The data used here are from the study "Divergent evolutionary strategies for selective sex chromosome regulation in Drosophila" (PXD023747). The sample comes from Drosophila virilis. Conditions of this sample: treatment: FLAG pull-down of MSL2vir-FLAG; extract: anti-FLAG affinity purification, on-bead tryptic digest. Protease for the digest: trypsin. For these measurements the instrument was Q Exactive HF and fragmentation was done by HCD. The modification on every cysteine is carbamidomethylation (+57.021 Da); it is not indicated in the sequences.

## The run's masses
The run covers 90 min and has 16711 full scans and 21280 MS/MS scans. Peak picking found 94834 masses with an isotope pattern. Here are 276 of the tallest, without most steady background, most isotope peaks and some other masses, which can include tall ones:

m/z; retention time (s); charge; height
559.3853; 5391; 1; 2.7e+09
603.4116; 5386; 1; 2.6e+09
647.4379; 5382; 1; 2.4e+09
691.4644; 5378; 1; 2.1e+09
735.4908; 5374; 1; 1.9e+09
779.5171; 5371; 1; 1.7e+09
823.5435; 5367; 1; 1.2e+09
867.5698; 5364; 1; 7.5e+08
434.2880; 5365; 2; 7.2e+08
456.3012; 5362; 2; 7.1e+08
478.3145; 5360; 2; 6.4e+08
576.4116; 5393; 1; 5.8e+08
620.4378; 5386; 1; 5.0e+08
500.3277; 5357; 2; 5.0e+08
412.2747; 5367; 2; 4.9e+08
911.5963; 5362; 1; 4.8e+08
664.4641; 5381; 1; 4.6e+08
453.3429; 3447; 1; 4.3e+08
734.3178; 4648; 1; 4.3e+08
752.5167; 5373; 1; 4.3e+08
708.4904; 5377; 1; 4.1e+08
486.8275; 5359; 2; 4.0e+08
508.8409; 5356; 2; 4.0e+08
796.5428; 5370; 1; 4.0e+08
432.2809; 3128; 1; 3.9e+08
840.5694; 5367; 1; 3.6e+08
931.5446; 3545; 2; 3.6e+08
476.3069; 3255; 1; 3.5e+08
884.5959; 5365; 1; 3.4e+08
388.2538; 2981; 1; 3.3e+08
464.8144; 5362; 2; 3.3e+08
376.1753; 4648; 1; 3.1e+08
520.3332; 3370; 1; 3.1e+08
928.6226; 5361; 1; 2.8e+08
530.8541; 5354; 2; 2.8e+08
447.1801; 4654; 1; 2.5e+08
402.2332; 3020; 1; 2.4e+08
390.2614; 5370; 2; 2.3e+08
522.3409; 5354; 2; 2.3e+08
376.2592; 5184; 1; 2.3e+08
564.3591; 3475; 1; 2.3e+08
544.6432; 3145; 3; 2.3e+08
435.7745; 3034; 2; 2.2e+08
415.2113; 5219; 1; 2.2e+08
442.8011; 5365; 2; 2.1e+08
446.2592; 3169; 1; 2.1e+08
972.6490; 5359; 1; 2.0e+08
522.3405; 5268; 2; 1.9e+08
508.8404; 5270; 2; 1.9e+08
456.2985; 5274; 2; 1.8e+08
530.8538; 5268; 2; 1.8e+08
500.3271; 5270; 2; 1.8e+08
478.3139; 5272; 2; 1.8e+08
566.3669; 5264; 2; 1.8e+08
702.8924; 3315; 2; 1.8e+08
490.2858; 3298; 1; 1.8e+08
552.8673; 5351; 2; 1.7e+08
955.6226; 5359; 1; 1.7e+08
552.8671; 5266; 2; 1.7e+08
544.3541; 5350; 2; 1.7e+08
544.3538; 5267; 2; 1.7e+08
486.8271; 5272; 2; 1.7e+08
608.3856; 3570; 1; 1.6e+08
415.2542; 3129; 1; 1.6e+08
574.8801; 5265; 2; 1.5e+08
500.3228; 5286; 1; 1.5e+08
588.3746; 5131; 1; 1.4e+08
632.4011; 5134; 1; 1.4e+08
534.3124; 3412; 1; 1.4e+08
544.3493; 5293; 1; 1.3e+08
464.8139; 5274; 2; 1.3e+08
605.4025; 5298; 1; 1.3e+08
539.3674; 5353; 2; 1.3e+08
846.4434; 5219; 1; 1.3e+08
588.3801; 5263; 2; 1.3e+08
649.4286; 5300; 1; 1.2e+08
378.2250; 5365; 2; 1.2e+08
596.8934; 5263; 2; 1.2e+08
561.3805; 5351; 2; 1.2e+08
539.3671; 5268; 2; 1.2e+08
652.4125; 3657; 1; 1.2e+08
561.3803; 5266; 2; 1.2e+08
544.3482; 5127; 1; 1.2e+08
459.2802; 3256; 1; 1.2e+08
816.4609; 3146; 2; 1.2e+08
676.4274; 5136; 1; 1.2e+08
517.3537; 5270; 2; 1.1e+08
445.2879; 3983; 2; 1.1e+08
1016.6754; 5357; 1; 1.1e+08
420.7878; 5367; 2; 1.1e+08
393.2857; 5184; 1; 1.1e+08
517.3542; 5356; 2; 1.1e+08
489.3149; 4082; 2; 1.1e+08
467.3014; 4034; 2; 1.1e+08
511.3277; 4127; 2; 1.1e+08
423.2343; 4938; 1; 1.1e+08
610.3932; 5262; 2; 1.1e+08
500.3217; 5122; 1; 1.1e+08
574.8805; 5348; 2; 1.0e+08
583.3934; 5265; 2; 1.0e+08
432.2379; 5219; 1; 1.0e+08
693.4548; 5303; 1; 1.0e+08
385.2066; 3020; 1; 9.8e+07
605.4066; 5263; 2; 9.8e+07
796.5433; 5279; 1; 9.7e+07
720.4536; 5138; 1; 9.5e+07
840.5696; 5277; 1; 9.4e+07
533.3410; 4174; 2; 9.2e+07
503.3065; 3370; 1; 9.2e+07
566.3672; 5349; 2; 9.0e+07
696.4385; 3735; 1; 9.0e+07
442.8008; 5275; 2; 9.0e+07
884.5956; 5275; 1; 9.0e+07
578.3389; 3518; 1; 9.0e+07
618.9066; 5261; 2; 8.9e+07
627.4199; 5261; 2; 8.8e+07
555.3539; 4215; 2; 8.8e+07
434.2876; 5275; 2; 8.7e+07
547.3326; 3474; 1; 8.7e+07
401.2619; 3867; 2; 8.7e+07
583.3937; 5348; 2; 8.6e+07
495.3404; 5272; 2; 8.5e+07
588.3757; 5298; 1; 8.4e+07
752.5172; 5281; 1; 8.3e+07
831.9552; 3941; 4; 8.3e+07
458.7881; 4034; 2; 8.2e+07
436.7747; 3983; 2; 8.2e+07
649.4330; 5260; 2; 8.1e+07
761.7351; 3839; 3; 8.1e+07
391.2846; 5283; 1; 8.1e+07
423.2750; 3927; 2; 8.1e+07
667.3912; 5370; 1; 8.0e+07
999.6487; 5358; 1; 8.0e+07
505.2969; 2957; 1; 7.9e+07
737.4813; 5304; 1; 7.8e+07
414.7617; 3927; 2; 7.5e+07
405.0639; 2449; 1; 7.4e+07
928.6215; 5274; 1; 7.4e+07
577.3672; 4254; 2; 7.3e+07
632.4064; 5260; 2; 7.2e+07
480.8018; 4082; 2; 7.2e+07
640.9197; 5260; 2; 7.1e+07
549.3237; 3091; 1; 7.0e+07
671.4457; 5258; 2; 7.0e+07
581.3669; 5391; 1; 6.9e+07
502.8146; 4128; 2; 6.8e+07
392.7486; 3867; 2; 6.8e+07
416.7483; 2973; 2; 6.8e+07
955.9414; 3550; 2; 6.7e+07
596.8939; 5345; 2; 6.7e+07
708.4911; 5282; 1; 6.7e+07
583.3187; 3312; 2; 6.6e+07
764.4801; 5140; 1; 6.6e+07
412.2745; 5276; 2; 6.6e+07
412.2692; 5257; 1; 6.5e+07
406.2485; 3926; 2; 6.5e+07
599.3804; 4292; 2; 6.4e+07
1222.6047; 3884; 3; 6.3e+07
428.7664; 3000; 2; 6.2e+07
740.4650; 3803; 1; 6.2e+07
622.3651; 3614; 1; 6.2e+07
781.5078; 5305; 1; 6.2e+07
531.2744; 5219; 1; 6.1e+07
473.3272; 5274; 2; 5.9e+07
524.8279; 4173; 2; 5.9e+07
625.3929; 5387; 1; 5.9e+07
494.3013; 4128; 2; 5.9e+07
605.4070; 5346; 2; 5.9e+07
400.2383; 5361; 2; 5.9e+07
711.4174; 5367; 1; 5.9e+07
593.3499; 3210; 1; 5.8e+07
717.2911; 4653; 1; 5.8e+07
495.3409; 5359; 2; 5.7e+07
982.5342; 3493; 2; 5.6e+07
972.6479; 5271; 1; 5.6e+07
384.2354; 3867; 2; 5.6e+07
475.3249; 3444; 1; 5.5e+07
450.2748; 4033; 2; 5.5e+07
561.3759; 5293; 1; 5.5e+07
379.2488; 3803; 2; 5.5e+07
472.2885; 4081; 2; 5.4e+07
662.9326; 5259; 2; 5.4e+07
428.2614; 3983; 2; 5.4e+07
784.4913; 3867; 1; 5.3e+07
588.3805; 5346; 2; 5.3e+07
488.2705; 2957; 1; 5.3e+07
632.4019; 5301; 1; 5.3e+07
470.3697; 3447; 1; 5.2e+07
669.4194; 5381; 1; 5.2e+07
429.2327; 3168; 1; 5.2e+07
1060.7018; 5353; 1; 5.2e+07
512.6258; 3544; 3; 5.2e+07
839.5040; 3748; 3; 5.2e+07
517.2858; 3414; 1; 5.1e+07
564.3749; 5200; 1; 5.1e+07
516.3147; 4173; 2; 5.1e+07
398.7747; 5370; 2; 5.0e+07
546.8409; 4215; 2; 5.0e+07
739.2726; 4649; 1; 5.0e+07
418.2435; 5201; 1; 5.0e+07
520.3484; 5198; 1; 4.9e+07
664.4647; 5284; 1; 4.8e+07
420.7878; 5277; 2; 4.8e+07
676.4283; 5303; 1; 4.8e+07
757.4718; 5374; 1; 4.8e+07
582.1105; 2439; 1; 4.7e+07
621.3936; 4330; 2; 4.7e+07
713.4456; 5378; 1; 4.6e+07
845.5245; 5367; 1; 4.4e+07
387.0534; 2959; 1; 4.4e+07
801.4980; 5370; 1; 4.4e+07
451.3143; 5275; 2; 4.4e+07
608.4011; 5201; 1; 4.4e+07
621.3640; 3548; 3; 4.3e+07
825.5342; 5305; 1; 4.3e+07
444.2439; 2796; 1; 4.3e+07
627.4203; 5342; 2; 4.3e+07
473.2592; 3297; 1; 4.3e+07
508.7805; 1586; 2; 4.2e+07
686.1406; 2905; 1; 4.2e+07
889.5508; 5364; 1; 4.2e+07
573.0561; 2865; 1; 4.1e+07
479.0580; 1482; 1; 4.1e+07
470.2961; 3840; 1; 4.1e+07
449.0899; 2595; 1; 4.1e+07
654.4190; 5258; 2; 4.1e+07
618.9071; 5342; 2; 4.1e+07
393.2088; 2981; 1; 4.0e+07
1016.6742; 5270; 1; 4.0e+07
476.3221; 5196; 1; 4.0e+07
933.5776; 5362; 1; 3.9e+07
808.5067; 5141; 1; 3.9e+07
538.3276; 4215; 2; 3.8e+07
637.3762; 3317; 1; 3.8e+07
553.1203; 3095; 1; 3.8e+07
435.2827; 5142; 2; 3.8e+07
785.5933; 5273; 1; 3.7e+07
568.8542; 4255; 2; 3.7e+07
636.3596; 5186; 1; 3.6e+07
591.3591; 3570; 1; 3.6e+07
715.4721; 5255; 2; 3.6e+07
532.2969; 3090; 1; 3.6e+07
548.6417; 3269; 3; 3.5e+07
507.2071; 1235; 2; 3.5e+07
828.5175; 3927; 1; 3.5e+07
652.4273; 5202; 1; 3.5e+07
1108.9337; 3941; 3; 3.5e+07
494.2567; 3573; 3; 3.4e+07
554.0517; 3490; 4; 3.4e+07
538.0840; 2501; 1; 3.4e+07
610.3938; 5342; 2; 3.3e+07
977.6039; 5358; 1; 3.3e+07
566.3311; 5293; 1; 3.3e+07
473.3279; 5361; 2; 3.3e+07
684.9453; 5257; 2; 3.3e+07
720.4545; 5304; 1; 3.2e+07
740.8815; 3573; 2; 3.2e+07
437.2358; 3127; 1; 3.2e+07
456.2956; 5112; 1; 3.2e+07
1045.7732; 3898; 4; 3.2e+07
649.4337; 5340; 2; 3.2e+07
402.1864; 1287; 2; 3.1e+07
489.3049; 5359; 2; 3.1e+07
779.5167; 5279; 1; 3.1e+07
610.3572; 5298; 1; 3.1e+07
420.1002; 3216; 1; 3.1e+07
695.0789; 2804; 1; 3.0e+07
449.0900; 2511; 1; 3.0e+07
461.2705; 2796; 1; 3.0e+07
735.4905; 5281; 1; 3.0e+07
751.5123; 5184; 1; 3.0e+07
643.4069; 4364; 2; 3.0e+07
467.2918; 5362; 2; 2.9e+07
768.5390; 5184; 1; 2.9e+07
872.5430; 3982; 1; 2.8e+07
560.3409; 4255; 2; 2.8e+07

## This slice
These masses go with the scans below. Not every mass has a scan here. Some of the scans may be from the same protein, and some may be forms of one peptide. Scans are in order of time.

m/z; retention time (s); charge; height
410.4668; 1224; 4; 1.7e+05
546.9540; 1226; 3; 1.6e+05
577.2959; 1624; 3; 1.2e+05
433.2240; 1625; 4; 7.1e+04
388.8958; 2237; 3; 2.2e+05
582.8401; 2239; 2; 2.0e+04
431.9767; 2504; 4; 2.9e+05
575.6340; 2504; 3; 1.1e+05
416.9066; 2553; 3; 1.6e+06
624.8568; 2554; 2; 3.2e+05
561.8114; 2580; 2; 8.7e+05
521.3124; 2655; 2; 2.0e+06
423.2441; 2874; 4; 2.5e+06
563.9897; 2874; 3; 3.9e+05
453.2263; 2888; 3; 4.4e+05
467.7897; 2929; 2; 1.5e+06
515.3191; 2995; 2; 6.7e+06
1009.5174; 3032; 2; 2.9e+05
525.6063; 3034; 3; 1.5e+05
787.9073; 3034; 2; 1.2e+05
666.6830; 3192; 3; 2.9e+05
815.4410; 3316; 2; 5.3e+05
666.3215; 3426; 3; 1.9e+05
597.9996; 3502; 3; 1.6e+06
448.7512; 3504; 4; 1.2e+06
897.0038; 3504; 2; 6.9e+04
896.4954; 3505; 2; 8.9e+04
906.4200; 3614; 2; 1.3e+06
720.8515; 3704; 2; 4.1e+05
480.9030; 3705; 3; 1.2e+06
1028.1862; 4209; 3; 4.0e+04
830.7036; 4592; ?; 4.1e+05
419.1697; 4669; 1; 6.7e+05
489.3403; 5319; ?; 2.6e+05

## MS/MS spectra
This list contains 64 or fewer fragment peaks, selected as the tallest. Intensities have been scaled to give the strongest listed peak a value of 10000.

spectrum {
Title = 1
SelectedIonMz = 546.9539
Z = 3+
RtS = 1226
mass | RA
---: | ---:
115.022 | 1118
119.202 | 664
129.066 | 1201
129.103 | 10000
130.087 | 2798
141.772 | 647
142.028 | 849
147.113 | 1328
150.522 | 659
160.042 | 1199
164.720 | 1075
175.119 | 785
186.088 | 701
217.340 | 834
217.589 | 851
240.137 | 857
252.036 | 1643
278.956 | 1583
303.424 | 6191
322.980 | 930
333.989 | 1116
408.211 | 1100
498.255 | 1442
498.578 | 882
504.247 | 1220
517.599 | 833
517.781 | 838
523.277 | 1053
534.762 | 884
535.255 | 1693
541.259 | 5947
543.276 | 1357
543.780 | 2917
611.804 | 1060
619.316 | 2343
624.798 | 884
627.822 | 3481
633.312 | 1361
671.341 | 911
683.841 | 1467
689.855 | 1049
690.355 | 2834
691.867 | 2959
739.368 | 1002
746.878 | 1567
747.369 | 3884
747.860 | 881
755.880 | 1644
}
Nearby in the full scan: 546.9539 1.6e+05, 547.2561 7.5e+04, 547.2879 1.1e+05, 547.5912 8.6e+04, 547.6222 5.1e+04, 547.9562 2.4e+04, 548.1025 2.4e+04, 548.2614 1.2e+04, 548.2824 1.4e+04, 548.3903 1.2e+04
Candidate sequences:
- AGQKGYHHRTEINK	very strong
From: Uncharacterized protein, isoform A (Dvir\GJ23255, B4LZI6)
Assigned peaks: 129.07 b2 | 129.10 y1-H2O | 130.09 y1-NH3 | 147.11 y1 | 517.78 y8²⁺ | 523.28 y13³⁺ | 619.32 y10-NH3²⁺ | 624.80 b11-NH3²⁺ | 627.82 y10²⁺ | 633.31 b11²⁺ | 689.86 b12²⁺ | 691.87 y11²⁺ | 746.88 b13²⁺

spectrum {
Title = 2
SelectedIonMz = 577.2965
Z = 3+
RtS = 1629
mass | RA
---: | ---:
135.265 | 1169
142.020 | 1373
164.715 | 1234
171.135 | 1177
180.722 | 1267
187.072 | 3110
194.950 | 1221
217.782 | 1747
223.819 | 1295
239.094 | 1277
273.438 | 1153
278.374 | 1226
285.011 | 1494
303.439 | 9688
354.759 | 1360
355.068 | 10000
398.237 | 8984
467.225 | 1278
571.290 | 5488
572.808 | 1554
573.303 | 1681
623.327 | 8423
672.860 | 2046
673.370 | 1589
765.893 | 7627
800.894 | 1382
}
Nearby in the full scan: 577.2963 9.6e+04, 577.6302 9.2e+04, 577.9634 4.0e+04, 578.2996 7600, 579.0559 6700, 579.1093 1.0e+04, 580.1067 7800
Candidate sequences:
- QAGEVTYADAHKQRR	strong
From: Uncharacterized protein, isoform D (Dvir\GJ24113, A0A0Q9WH03)
Assigned peaks: 187.07 internal GE | 398.24 y6²⁺ | 467.23 b5-H2O | 571.29 p-H2O³⁺ | 572.81 y9²⁺ | 623.33 y10²⁺ | 672.86 y11²⁺ | 765.89 y13²⁺

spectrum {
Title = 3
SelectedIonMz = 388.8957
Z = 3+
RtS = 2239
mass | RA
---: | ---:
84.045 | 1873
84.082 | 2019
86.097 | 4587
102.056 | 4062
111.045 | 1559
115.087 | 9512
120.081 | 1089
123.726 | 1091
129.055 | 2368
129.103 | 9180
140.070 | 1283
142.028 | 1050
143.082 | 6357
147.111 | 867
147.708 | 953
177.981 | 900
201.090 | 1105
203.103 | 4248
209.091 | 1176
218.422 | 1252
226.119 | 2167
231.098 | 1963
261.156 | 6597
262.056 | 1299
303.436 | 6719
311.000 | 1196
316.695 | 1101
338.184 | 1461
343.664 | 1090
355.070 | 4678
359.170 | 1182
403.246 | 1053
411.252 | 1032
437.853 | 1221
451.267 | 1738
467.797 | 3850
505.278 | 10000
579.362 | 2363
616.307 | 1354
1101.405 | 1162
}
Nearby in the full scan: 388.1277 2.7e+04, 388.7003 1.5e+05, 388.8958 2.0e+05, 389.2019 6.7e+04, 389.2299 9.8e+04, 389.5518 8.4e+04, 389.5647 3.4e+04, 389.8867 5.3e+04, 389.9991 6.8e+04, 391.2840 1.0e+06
Candidate sequences:
- TEINKKIYR	very strong
From: Uncharacterized protein, isoform A (Dvir\GJ23255, B4LZI6)
Assigned peaks: 84.05 immonium E-H2O | 84.08 immonium K-NH3 | 86.10 immonium L/I | 102.06 immonium E | 203.10 a2 | 231.10 b2 | 338.18 y2 | 411.25 y6²⁺ | 451.27 y3 | 467.80 y7²⁺ | 579.36 y4

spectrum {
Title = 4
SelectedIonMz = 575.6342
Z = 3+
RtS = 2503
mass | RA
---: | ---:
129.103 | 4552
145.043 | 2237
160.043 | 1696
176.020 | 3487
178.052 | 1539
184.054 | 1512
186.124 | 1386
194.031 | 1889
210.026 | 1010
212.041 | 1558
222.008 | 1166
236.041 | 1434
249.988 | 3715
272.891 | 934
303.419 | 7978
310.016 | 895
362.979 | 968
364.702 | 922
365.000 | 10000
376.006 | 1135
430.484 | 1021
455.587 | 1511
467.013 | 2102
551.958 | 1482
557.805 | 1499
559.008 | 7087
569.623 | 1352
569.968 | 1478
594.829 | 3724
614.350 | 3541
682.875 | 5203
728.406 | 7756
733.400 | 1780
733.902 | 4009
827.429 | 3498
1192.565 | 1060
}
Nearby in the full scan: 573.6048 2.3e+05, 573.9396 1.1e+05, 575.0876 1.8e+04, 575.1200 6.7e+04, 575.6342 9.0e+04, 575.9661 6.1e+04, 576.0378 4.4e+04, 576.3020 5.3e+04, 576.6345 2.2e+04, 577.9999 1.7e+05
Candidate sequences:
- AGMTHIVREADRPGSK	strong
From: Uncharacterized protein, isoform A (Dvir\GJ23255, B4LZI6)
Assigned peaks: 129.10 y1-H2O | 551.96 y15³⁺ | 557.81 y10²⁺ | 614.35 y11²⁺ | 682.88 y12²⁺ | 733.40 y13²⁺ | 827.43 y15²⁺

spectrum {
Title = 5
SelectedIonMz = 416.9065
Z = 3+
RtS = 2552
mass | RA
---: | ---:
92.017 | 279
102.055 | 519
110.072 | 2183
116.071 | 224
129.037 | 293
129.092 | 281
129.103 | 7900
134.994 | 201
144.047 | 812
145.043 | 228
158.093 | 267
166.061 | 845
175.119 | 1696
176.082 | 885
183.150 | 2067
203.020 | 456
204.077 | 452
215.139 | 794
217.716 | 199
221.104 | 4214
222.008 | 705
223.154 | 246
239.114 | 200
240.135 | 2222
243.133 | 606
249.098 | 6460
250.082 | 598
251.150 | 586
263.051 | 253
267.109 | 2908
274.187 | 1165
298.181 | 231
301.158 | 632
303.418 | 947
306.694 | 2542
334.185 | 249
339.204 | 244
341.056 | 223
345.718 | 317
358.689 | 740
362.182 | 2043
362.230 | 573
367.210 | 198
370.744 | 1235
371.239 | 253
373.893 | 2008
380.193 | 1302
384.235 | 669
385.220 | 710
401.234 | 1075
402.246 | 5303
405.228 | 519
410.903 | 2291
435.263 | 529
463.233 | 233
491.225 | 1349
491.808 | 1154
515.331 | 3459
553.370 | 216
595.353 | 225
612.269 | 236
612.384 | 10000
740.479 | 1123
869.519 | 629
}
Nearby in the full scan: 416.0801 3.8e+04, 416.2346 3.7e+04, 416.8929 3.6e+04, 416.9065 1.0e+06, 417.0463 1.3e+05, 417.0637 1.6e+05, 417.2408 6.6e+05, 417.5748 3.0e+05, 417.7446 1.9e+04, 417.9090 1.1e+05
Candidate sequences:
- EHLEKPIQVR	very strong
From: Uncharacterized protein, isoform A (Dvir\GJ23255, B4LZI6)
Assigned peaks: 102.06 a1 | 110.07 immonium H | 158.09 y1-NH3 | 175.12 y1 | 215.14 internal LE-CO | 223.15 internal HL-CO | 239.11 a2 | 243.13 internal LE | 249.10 b2-H2O | 251.15 internal HL | 267.11 b2 | 274.19 y2 | 298.18 y5-NH3²⁺ | 306.69 y5²⁺ | 339.20 internal PIQ | 358.69 b6-H2O²⁺ | 362.18 b3-H2O | 362.23 y6-NH3²⁺ | 370.74 y6²⁺ | 373.89 y9³⁺ | 380.19 b3 | 384.24 y3-H2O | 385.22 y3-NH3 | 402.25 y3 | 410.90 p-H2O³⁺ | 435.26 y7²⁺ | 491.23 b4-H2O | 491.81 y8²⁺ | 515.33 y4 | 595.35 y5-NH3 | 612.38 y5 | 740.48 y6 | 869.52 y7

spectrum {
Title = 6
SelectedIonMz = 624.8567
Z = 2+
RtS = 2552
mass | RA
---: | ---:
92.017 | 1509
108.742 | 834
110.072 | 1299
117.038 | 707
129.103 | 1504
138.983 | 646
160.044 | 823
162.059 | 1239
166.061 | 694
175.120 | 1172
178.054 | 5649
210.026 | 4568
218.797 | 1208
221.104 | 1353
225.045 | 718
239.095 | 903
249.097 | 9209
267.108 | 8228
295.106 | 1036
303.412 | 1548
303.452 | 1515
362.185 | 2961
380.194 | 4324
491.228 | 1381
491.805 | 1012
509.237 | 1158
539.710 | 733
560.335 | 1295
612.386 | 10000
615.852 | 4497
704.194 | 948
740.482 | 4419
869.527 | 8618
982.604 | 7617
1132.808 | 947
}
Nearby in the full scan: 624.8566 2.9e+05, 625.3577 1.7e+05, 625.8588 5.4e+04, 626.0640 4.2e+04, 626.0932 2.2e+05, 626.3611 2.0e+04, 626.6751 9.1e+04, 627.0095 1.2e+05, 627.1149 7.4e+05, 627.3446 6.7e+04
The same neutral mass as scan 5, in a different charge state and at about the same time. The peaks in common include that scan's b2, b3, y1, y5, y6, y7 and y8²⁺.
Candidate sequences:
- EHLEKPIQVR	very strong
From: Uncharacterized protein, isoform A (Dvir\GJ23255, B4LZI6)
Assigned peaks: 110.07 immonium H | 175.12 y1 | 249.10 b2-H2O | 267.11 b2 | 362.19 b3-H2O | 380.19 b3 | 491.23 b4-H2O | 491.81 y8²⁺ | 509.24 b4 | 560.34 y9²⁺ | 612.39 y5 | 615.85 p-H2O²⁺ | 740.48 y6 | 869.53 y7 | 982.60 y8

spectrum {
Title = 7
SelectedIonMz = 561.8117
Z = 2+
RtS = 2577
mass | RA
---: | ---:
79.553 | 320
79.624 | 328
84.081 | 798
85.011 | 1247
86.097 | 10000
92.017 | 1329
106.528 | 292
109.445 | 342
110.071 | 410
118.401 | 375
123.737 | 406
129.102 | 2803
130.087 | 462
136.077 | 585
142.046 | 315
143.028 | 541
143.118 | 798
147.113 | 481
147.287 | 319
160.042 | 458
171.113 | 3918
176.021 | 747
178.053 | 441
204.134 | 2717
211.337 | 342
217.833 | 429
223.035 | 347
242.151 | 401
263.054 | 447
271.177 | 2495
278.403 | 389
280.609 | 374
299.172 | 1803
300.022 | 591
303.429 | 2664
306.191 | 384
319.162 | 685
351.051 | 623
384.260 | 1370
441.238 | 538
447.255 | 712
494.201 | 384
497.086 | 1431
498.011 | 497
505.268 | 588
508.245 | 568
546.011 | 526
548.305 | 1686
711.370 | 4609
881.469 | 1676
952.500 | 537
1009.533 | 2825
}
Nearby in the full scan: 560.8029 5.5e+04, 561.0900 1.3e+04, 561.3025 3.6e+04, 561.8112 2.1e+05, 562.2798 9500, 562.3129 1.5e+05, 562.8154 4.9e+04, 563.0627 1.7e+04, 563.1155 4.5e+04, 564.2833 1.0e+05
Candidate sequences:
- IGAGIYTKDGK	very strong
From: Uncharacterized protein, isoform A (Dvir\GJ23255, B4LZI6)
Assigned peaks: 84.08 immonium K-NH3 | 86.10 immonium L/I | 129.10 y1-H2O | 130.09 y1-NH3 | 136.08 immonium Y | 143.12 a2 | 147.11 y1 | 171.11 b2 | 204.13 y2 | 242.15 b3 | 271.18 a4 | 299.17 b4 | 319.16 y3 | 441.24 y8²⁺ | 447.26 y4 | 505.27 y10²⁺ | 548.31 y5 | 711.37 y6 | 881.47 y8 | 952.50 y9 | 1009.53 y10

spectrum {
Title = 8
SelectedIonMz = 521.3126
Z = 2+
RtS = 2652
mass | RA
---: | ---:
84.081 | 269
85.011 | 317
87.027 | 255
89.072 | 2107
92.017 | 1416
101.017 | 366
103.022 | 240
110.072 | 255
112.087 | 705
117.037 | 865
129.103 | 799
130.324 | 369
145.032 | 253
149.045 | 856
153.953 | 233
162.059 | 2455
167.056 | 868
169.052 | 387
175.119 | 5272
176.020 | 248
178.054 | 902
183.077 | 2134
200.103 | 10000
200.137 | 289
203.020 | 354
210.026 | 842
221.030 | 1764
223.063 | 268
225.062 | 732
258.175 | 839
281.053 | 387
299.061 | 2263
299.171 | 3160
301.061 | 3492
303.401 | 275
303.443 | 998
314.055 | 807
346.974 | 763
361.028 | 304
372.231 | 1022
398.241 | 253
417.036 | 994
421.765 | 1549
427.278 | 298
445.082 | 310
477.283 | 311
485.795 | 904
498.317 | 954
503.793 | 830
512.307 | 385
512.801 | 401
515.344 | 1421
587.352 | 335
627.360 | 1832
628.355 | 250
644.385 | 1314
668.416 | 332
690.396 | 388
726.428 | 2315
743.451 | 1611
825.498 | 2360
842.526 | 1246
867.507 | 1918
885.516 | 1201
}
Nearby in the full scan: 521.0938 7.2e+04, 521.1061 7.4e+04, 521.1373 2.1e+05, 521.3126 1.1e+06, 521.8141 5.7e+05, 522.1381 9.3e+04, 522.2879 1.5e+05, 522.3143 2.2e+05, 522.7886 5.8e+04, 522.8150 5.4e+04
Candidate sequences:
- AQVVEALRR	very strong
From: Large ribosomal subunit protein uL16 (Dvir\GJ11194, B4MCB4)
Assigned peaks: 112.09 immonium R-NH3 | 175.12 y1 | 183.08 b2-NH3 | 200.10 b2 | 258.18 y4²⁺ | 299.17 b3 | 372.23 y6²⁺ | 398.24 b4 | 421.77 y7²⁺ | 427.28 y3-NH3 | 477.28 y8-NH3²⁺ | 485.80 y8²⁺ | 498.32 y4-NH3 | 512.31 p-H2O²⁺ | 512.80 p-NH3²⁺ | 515.34 y4 | 627.36 y5-NH3 | 644.39 y5 | 726.43 y6-NH3 | 743.45 y6 | 825.50 y7-NH3 | 842.53 y7 | 867.51 b8

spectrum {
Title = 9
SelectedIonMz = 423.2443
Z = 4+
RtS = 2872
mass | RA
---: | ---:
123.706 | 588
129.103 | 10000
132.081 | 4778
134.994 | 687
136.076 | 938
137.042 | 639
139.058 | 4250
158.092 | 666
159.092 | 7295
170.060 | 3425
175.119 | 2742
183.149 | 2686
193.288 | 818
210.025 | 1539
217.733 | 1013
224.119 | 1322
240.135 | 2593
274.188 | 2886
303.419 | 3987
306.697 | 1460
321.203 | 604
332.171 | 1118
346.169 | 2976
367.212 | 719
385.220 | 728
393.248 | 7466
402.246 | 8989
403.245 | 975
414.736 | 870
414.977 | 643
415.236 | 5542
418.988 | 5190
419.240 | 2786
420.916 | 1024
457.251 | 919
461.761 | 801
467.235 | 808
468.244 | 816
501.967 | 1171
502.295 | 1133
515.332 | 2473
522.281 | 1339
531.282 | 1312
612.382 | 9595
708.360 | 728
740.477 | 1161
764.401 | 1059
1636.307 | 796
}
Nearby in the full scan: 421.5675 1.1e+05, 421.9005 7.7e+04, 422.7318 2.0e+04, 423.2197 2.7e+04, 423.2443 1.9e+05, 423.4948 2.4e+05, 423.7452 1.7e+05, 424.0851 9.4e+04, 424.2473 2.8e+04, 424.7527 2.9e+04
Relative to scan 6, the neutral mass is about 441.25 Da heavier. Recurring here: scan 6's y1, y5 and y6. Shifted by that mass: scan 6's b2 to 708.36 (b5 here).
Candidate sequences:
- WVREHLEKPIQVR	very strong
From: Uncharacterized protein, isoform A (Dvir\GJ23255, B4LZI6)
Assigned peaks: 158.09 y1-NH3 | 159.09 immonium W | 175.12 y1 | 274.19 y2 | 306.70 y5²⁺ | 346.17 b5-NH3²⁺ | 385.22 y3-NH3 | 402.25 y3 | 418.99 p-NH3⁴⁺ | 419.24 p-NH3⁴⁺ isotope | 467.24 b7-NH3²⁺ | 501.97 y12³⁺ | 515.33 y4 | 522.28 internal VREH | 531.28 b8-NH3²⁺ | 612.38 y5 | 708.36 b5 | 740.48 y6

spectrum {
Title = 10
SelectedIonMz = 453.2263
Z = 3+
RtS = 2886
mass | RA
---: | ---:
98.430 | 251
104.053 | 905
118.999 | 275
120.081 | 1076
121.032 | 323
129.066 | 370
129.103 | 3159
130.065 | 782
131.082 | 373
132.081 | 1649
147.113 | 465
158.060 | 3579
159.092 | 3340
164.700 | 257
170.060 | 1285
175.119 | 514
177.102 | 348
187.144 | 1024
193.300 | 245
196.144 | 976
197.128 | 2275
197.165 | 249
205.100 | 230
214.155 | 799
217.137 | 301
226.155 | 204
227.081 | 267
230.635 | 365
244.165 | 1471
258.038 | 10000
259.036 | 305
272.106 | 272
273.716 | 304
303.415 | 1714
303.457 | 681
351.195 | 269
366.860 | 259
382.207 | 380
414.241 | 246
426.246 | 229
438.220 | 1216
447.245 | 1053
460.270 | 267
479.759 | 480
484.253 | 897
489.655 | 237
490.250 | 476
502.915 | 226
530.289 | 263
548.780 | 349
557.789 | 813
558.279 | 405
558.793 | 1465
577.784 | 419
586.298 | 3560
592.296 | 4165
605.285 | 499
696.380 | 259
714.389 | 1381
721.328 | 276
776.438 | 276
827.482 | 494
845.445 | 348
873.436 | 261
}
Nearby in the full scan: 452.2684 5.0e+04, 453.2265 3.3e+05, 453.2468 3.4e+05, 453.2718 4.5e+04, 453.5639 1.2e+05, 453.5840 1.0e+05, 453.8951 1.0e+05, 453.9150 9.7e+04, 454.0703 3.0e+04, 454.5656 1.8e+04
Candidate sequences:
- WGFTKYDRER	very strong
From: Large ribosomal subunit protein uL16 (Dvir\GJ11194, B4MCB4)
Assigned peaks: 120.08 immonium F | 159.09 immonium W | 175.12 y1 | 230.64 y3²⁺ | 460.27 y3 | 484.25 y7²⁺ | 548.78 y8-H2O²⁺ | 557.79 y8²⁺ | 577.78 y9-NH3²⁺ | 586.30 y9²⁺ | 721.33 y5-NH3

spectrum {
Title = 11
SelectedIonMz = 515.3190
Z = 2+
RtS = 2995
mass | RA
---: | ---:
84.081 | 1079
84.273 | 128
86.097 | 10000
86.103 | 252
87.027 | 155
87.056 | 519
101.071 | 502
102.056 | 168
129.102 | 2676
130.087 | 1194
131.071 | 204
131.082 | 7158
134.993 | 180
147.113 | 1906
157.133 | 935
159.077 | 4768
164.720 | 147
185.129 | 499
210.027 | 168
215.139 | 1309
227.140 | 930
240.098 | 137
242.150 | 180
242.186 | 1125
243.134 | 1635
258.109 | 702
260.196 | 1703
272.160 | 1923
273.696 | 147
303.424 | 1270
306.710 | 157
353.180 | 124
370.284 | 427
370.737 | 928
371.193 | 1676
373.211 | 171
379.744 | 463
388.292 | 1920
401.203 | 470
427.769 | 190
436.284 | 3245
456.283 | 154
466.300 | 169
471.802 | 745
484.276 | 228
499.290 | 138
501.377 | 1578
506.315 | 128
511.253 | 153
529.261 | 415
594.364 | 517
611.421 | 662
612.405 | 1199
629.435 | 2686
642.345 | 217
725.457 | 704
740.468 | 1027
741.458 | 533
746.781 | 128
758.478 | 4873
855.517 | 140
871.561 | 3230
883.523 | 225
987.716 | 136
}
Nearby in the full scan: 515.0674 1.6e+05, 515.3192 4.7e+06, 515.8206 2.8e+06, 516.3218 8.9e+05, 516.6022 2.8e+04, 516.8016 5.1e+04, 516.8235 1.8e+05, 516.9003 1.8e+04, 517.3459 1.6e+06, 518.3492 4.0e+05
Candidate sequences:
- SALEQIKLK	very strong
From: Uncharacterized protein, isoform A (Dvir\GJ23255, B4LZI6)
Assigned peaks: 84.08 immonium K-NH3 | 86.10 immonium L/I | 101.07 immonium Q | 102.06 immonium E | 129.10 y1-H2O | 130.09 y1-NH3 | 131.08 a2 | 147.11 y1 | 157.13 internal AL-CO | 159.08 b2 | 185.13 internal AL | 215.14 internal LE-CO | 240.10 internal EQ-H2O | 242.15 internal QI | 242.19 y2-H2O | 243.13 internal LE | 258.11 internal EQ | 260.20 y2 | 272.16 b3 | 306.71 y5-NH3²⁺ | 353.18 internal LEQ-H2O | 370.28 y3-H2O | 370.74 y6-H2O²⁺ | 371.19 internal LEQ | 373.21 a4 | 379.74 y6²⁺ | 388.29 y3 | 401.20 b4 | 427.77 y7-NH3²⁺ | 436.28 y7²⁺ | 471.80 y8²⁺ | 484.28 internal LEQI | 499.29 internal EQIK | 501.38 y4 | 506.32 p-H2O²⁺ | 511.25 b5-H2O | 529.26 b5 | 612.41 y5-NH3 | 629.44 y5 | 642.35 b6 | 740.47 y6-H2O | 758.48 y6 | 871.56 y7 | 883.52 b8

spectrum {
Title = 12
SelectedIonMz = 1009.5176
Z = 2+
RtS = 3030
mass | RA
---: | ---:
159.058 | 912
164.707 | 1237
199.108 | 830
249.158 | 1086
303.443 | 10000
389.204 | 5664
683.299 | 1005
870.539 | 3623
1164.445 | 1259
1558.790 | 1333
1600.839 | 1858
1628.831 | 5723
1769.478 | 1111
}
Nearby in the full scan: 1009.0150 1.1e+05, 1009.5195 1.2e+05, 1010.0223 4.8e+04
Candidate sequences:
- DRLKEEAAATTSAAAAAPTTA isolated at M+1	weak
From: Uncharacterized protein, isoform A (Dvir\GJ23255, B4LZI6), if the peptide is right
Assigned peaks: 389.20 y4 | 1600.84 a17 | 1628.83 b17

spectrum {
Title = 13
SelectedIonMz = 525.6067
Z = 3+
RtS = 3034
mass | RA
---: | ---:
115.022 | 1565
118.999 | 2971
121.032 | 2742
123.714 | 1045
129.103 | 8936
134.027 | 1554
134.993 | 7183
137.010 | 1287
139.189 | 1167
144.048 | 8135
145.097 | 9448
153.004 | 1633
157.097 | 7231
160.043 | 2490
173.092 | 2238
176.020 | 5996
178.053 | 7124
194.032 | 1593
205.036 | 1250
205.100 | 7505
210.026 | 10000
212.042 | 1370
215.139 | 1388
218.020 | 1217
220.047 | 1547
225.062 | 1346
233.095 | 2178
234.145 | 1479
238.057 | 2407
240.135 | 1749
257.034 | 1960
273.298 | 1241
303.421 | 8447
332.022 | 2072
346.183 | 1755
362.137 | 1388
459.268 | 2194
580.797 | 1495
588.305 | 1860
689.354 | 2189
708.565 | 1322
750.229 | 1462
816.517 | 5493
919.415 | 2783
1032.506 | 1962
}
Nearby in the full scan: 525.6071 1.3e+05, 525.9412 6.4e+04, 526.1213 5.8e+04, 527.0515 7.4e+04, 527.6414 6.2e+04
Candidate sequences:
- TAIEKLDDTELNGR	very strong
From: Uncharacterized protein, isoform D (Dvir\GJ24113, A0A0Q9WH03)
Assigned peaks: 145.10 a2 | 173.09 b2 | 346.18 y3 | 459.27 y4 | 580.80 y10²⁺ | 588.31 y5 | 689.35 y6 | 919.42 y8 | 1032.51 y9

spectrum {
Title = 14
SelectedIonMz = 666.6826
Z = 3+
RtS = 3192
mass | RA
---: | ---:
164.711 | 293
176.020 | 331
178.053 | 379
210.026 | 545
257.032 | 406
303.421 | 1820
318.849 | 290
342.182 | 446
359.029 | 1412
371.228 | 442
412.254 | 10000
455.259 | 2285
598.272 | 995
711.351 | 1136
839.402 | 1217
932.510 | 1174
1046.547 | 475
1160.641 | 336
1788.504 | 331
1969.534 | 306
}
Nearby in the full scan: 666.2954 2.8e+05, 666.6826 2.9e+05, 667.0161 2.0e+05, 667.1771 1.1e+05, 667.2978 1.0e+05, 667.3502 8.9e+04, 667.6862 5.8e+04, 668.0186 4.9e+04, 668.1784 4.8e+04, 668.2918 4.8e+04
Candidate sequences:
- AHIM(+15.99)EIQLNGGSIEDKVK	strong
From: Uncharacterized protein, isoform A (Dvir\GJ23255, B4LZI6)
Assigned peaks: 598.27 b5 | 711.35 b6 | 839.40 b7 | 932.51 y9 | 1046.55 y10

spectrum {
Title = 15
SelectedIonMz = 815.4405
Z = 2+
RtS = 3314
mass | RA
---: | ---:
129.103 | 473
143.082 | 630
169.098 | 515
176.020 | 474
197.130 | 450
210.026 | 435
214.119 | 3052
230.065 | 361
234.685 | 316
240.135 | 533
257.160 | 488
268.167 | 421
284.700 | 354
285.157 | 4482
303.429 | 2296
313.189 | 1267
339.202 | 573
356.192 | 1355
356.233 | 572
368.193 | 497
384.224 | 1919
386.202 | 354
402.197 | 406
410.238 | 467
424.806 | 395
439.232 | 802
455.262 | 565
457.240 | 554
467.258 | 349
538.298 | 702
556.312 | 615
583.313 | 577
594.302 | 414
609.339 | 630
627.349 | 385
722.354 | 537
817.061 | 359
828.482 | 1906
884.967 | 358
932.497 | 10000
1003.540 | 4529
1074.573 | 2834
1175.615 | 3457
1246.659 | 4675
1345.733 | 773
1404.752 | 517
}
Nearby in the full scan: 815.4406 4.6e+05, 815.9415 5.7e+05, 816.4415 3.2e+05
Candidate sequences:
- AAAAVATAAPLGASGFQR	very strong
From: LEM domain-containing protein (Dvir\GJ22457, B4LNL8)
Assigned peaks: 143.08 b2 | 169.10 internal AP | 214.12 b3 | 240.14 internal AAP | 257.16 a4 | 268.17 internal PLG | 285.16 b4 | 313.19 internal AAAV | 339.20 internal APLG | 356.23 a5 | 384.22 b5 | 455.26 b6 | 538.30 b7-H2O | 556.31 b7 | 594.30 y5 | 609.34 b8-H2O | 627.35 b8 | 722.35 y7 | 932.50 y9 | 1003.54 y10 | 1074.57 y11 | 1175.62 y12 | 1246.66 y13 | 1345.73 y14

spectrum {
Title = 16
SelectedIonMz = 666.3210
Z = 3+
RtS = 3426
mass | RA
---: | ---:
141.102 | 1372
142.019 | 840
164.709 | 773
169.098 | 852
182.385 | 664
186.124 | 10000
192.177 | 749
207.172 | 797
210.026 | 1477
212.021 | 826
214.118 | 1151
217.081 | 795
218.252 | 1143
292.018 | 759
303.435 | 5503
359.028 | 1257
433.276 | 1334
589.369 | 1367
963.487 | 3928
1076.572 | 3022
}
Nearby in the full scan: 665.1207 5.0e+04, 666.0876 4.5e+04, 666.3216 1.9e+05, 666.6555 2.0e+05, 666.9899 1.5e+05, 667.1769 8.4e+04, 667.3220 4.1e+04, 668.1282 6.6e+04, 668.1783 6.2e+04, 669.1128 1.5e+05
Candidate sequences:
- NVFGQDEMIDCVGVTKGK	strong
From: Uncharacterized protein, isoform A (Dvir\GJ23255, B4LZI6)
Assigned peaks: 186.12 a2 | 214.12 b2 | 433.28 y4 | 589.37 y6 | 963.49 y9 | 1076.57 y10

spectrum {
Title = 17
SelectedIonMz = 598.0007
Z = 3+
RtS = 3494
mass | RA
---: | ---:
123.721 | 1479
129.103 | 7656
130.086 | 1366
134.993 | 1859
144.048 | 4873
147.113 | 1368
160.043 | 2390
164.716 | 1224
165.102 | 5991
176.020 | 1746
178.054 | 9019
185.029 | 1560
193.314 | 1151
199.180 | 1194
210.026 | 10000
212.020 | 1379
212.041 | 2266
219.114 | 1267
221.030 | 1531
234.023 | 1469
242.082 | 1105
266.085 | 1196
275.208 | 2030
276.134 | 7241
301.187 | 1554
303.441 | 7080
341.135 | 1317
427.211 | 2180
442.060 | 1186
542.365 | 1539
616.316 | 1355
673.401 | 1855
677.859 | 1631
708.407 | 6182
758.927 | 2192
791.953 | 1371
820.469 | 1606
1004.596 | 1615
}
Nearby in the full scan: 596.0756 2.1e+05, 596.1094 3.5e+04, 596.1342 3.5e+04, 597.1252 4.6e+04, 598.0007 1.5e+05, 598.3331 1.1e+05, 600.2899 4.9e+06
Candidate sequences:
- FQTPADKLAFMGPLKK	very strong
From: Uncharacterized protein, isoform A (Dvir\GJ23255, B4LZI6)
Assigned peaks: 129.10 y1-H2O | 130.09 y1-NH3 | 147.11 y1 | 275.21 y2 | 276.13 b2 | 542.37 y5 | 673.40 y6 | 708.41 y13²⁺ | 758.93 y14²⁺ | 820.47 y7 | 1004.60 y9

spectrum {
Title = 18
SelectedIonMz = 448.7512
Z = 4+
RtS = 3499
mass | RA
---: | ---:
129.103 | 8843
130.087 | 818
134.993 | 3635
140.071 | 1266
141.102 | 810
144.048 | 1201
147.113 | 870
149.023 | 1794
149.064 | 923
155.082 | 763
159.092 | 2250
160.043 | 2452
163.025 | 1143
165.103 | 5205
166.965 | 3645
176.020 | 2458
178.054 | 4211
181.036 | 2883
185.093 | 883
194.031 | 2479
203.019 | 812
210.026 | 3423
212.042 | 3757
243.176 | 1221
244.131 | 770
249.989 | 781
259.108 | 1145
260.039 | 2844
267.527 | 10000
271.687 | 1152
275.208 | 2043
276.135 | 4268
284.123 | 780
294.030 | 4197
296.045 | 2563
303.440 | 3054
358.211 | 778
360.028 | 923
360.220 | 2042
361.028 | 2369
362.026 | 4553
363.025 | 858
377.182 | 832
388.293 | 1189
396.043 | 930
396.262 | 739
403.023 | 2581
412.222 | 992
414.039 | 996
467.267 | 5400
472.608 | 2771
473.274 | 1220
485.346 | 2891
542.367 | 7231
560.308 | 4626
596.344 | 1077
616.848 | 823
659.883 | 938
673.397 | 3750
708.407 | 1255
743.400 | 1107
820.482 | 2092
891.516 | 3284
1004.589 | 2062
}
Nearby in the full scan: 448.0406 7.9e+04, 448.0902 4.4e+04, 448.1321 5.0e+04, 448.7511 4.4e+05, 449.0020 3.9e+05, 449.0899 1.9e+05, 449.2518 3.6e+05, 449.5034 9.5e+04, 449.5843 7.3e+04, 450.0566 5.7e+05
The same neutral mass as scan 17, in a different charge state and at about the same time. Shared peaks include that scan's b2, y1, y2, y5, y7, y9 and y13²⁺.
Candidate sequences:
- FQTPADKLAFMGPLKK	very strong
From: Uncharacterized protein, isoform A (Dvir\GJ23255, B4LZI6)
Assigned peaks: 129.10 y1-H2O | 130.09 y1-NH3 | 147.11 y1 | 243.18 y4²⁺ | 259.11 b2-NH3 | 271.69 y5²⁺ | 275.21 y2 | 276.14 b2 | 284.12 internal PAD | 377.18 b3 | 388.29 y3 | 396.26 internal GPLK | 412.22 internal PADK | 472.61 y13³⁺ | 485.35 y4 | 542.37 y5 | 596.34 internal PADKLA | 659.88 y12²⁺ | 708.41 y13²⁺ | 820.48 y7 | 891.52 y8 | 1004.59 y9

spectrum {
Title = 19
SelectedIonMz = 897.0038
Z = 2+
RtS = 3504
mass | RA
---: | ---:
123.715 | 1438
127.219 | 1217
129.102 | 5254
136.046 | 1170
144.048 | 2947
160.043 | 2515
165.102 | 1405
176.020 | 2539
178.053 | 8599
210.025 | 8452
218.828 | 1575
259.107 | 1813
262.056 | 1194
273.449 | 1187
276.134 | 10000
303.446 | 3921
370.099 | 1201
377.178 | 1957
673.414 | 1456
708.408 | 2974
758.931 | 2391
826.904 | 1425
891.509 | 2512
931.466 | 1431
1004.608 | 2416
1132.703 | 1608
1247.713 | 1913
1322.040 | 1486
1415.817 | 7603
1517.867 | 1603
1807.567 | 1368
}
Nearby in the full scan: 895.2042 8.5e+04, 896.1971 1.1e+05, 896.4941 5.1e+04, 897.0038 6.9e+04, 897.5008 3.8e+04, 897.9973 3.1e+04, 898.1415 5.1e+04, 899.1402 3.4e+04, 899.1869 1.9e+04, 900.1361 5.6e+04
Candidate sequences:
- FQTPADKLAFMGPLKK isolated at M+1	strong
From: Uncharacterized protein, isoform A (Dvir\GJ23255, B4LZI6)
Assigned peaks: 129.10 y1-H2O | 259.11 b2-NH3 | 276.13 b2 | 377.18 b3 | 673.41 y6 | 708.41 y13²⁺ | 758.93 y14²⁺ | 891.51 y8 | 1004.61 y9 | 1132.70 y10 | 1247.71 y11 | 1415.82 y13

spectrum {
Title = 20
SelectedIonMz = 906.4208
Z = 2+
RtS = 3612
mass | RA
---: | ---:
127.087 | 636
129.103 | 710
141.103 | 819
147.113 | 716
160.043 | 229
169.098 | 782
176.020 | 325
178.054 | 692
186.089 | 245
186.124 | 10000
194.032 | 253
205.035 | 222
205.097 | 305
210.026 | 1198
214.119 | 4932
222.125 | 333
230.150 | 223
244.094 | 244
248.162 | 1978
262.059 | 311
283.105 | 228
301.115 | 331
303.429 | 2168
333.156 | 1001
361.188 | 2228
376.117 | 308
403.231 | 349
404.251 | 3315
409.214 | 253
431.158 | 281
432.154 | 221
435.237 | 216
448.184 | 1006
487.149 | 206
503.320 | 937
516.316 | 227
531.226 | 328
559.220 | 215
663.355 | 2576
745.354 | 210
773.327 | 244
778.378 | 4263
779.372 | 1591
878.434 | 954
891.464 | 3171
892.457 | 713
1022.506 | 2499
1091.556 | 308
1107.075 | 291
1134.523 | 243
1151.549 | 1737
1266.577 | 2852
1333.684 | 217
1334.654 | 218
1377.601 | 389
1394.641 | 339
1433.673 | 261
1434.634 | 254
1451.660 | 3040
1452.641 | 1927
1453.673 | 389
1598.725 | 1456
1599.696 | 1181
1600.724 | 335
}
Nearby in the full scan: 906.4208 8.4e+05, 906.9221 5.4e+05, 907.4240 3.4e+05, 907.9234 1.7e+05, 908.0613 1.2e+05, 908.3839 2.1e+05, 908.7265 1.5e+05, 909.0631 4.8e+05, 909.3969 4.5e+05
Relative to scan 16, this peptide measures about 185.11 Da lighter. Shared peaks include scan 16's b2. Shifted by that mass: scan 16's y4 to 248.16 (y2 here), y6 to 404.25 (y4 here), y9 to 778.38 (y7 here), y10 to 891.46 (y8 here).
Candidate sequences:
- NVFGQDEMIDCVGVTK	very strong
From: Uncharacterized protein, isoform A (Dvir\GJ23255, B4LZI6)
Assigned peaks: 129.10 y1-H2O | 147.11 y1 | 186.09 internal GQ | 186.12 a2 | 205.10 internal FG | 214.12 b2 | 230.15 y2-H2O | 244.09 internal QD | 248.16 y2 | 301.12 internal GQD | 333.16 internal FGQ | 361.19 b3 | 376.12 internal DEM | 404.25 y4 | 432.15 internal DCVG | 448.18 internal FGQD | 503.32 y5 | 663.36 y6 | 778.38 y7 | 891.46 y8 | 1022.51 y9 | 1134.52 y10-NH3 | 1151.55 y10 | 1266.58 y11 | 1377.60 y12-NH3 | 1394.64 y12 | 1434.63 y13-NH3 | 1451.66 y13 | 1598.73 y14

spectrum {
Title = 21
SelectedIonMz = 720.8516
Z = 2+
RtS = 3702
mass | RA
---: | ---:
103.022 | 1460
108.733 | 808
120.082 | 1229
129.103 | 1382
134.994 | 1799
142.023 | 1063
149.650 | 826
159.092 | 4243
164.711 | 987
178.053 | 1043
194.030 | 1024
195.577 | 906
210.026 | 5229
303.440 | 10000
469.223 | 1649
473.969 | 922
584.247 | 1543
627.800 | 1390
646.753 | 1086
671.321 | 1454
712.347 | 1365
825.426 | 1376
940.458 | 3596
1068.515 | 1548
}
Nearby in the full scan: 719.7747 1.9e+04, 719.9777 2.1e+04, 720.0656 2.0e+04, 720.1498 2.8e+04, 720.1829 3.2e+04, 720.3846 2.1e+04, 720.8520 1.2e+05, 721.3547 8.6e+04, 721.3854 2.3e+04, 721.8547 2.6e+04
Candidate sequences:
- VSWQDLKDYMR	very strong
From: Uncharacterized protein, isoform D (Dvir\GJ24113, A0A0Q9WH03)
Assigned peaks: 159.09 immonium W | 469.22 y3 | 584.25 y4 | 627.80 y9²⁺ | 671.32 y10²⁺ | 712.35 y5 | 825.43 y6 | 940.46 y7 | 1068.52 y8

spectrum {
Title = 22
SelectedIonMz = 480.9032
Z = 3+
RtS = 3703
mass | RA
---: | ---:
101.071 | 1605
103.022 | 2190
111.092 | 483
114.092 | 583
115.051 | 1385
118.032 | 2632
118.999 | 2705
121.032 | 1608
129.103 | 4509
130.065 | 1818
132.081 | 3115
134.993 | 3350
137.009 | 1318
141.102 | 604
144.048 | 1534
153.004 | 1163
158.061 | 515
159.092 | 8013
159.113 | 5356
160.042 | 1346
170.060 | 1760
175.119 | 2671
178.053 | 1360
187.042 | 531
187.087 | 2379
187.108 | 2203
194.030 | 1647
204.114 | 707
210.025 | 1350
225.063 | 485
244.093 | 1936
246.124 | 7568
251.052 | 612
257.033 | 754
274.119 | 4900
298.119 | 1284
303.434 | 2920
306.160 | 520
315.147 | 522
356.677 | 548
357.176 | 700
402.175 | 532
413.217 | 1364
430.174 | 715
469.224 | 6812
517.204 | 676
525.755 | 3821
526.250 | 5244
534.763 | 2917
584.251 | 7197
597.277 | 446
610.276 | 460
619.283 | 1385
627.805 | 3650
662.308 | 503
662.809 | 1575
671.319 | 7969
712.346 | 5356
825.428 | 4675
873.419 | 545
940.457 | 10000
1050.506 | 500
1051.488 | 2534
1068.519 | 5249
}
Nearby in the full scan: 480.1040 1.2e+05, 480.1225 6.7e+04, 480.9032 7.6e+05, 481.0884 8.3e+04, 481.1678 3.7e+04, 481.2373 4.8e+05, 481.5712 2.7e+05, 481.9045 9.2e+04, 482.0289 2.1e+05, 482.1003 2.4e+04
The same neutral mass as scan 21, at another charge and at about the same time. Shared peaks include that scan's y3, y4, y5, y6, y7, y8, y9²⁺ and y10²⁺.
Candidate sequences:
- VSWQDLKDYMR	very strong
From: Uncharacterized protein, isoform D (Dvir\GJ24113, A0A0Q9WH03)
Assigned peaks: 101.07 immonium Q | 159.09 immonium W | 159.11 a2 | 175.12 y1 | 187.11 b2 | 244.09 internal QD | 246.12 internal SW-CO | 274.12 internal SW | 306.16 y2 | 315.15 internal WQ | 356.68 y5²⁺ | 357.18 internal QDL | 402.18 internal SWQ | 413.22 y6²⁺ | 430.17 internal WQD | 469.22 y3 | 517.20 internal SWQD | 525.76 y8-H2O²⁺ | 526.25 y8-NH3²⁺ | 534.76 y8²⁺ | 584.25 y4 | 619.28 y9-NH3²⁺ | 627.81 y9²⁺ | 662.31 y10-H2O²⁺ | 662.81 y10-NH3²⁺ | 671.32 y10²⁺ | 712.35 y5 | 825.43 y6 | 940.46 y7 | 1050.51 y8-H2O | 1051.49 y8-NH3 | 1068.52 y8

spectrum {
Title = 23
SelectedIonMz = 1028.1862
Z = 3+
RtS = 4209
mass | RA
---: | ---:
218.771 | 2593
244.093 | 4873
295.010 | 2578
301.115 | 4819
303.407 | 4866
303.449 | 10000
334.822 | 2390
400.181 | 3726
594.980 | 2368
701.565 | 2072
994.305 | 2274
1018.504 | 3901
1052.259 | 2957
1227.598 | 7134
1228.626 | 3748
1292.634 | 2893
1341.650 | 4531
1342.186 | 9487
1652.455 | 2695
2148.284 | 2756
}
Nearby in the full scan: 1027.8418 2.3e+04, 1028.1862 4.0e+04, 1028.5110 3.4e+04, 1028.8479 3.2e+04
Candidate sequences:
- NEGVVEFASLSDMKTAIEKLDDTELNGR isolated at M+1	weak
From: Uncharacterized protein, isoform D (Dvir\GJ24113, A0A0Q9WH03), if the peptide is right
Assigned peaks: 244.09 b2 | 301.12 b3 | 400.18 b4 | 1018.50 y18²⁺ | 1227.60 y22²⁺ | 1341.65 y24²⁺

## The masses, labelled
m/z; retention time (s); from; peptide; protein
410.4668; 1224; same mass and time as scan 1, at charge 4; AGQKGYHHRTEINK; Uncharacterized protein, isoform A (B4LZI6)
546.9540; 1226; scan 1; AGQKGYHHRTEINK; Uncharacterized protein, isoform A (B4LZI6)
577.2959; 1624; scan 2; QAGEVTYADAHKQRR; Uncharacterized protein, isoform D (A0A0Q9WH03)
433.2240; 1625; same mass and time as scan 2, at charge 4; QAGEVTYADAHKQRR; Uncharacterized protein, isoform D (A0A0Q9WH03)
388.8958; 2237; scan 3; TEINKKIYR; Uncharacterized protein, isoform A (B4LZI6)
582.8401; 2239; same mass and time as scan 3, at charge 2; TEINKKIYR; Uncharacterized protein, isoform A (B4LZI6)
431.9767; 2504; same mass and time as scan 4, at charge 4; AGMTHIVREADRPGSK; Uncharacterized protein, isoform A (B4LZI6)
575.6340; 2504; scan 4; AGMTHIVREADRPGSK; Uncharacterized protein, isoform A (B4LZI6)
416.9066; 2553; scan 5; EHLEKPIQVR; Uncharacterized protein, isoform A (B4LZI6)
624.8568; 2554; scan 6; EHLEKPIQVR; Uncharacterized protein, isoform A (B4LZI6)
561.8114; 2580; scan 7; IGAGIYTKDGK; Uncharacterized protein, isoform A (B4LZI6)
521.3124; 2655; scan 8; AQVVEALRR; Large ribosomal subunit protein uL16 (B4MCB4)
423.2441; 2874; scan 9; WVREHLEKPIQVR; Uncharacterized protein, isoform A (B4LZI6)
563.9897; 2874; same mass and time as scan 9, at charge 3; WVREHLEKPIQVR; Uncharacterized protein, isoform A (B4LZI6)
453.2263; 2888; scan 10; WGFTKYDRER; Large ribosomal subunit protein uL16 (B4MCB4)
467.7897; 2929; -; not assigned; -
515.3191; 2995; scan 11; SALEQIKLK; Uncharacterized protein, isoform A (B4LZI6)
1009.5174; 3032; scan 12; DRLKEEAAATTSAAAAAPTTA isolated at M+1 (uncertain); Uncharacterized protein, isoform A (B4LZI6), if the peptide is right
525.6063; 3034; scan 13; TAIEKLDDTELNGR; Uncharacterized protein, isoform D (A0A0Q9WH03)
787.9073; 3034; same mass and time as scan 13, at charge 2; TAIEKLDDTELNGR; Uncharacterized protein, isoform D (A0A0Q9WH03)
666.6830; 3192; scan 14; AHIM(+15.99)EIQLNGGSIEDKVK; Uncharacterized protein, isoform A (B4LZI6)
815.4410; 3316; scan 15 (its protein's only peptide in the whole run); AAAAVATAAPLGASGFQR; LEM domain-containing protein (B4LNL8) (rests on one peptide)
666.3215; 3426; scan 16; NVFGQDEMIDCVGVTKGK; Uncharacterized protein, isoform A (B4LZI6)
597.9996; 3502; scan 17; FQTPADKLAFMGPLKK; Uncharacterized protein, isoform A (B4LZI6)
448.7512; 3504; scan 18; FQTPADKLAFMGPLKK; Uncharacterized protein, isoform A (B4LZI6)
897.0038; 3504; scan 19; FQTPADKLAFMGPLKK isolated at M+1; Uncharacterized protein, isoform A (B4LZI6)
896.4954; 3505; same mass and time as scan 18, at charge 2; FQTPADKLAFMGPLKK; Uncharacterized protein, isoform A (B4LZI6)
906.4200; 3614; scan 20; NVFGQDEMIDCVGVTK; Uncharacterized protein, isoform A (B4LZI6)
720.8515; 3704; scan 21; VSWQDLKDYMR; Uncharacterized protein, isoform D (A0A0Q9WH03)
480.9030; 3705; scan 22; VSWQDLKDYMR; Uncharacterized protein, isoform D (A0A0Q9WH03)
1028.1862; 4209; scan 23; NEGVVEFASLSDMKTAIEKLDDTELNGR isolated at M+1 (uncertain); Uncharacterized protein, isoform D (A0A0Q9WH03), if the peptide is right
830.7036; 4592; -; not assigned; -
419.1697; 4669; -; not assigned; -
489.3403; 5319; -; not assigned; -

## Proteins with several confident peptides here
- Scans 1, 3, 4, 5, 6, 7, 9, 11, 14, 16, 17, 18, 19 and 20: 11 peptides of Uncharacterized protein, isoform A (Dvir\GJ23255, B4LZI6). These scans cover residues 51-66, 178-226, 269-297, 358-366 and 379-394 of its 415 residues. Scan 12 may belong here too.
- Scans 2, 13, 21 and 22: 3 peptides of Uncharacterized protein, isoform D (Dvir\GJ24113, A0A0Q9WH03). These scans cover residues 130-155 and 170-183 of its 362 residues. Scan 23 may belong here too.
- Scans 8 and 10: 2 peptides of Large ribosomal subunit protein uL16 (Dvir\GJ11194, B4MCB4). These scans cover residues 146-154 and 171-180 of its 218 residues.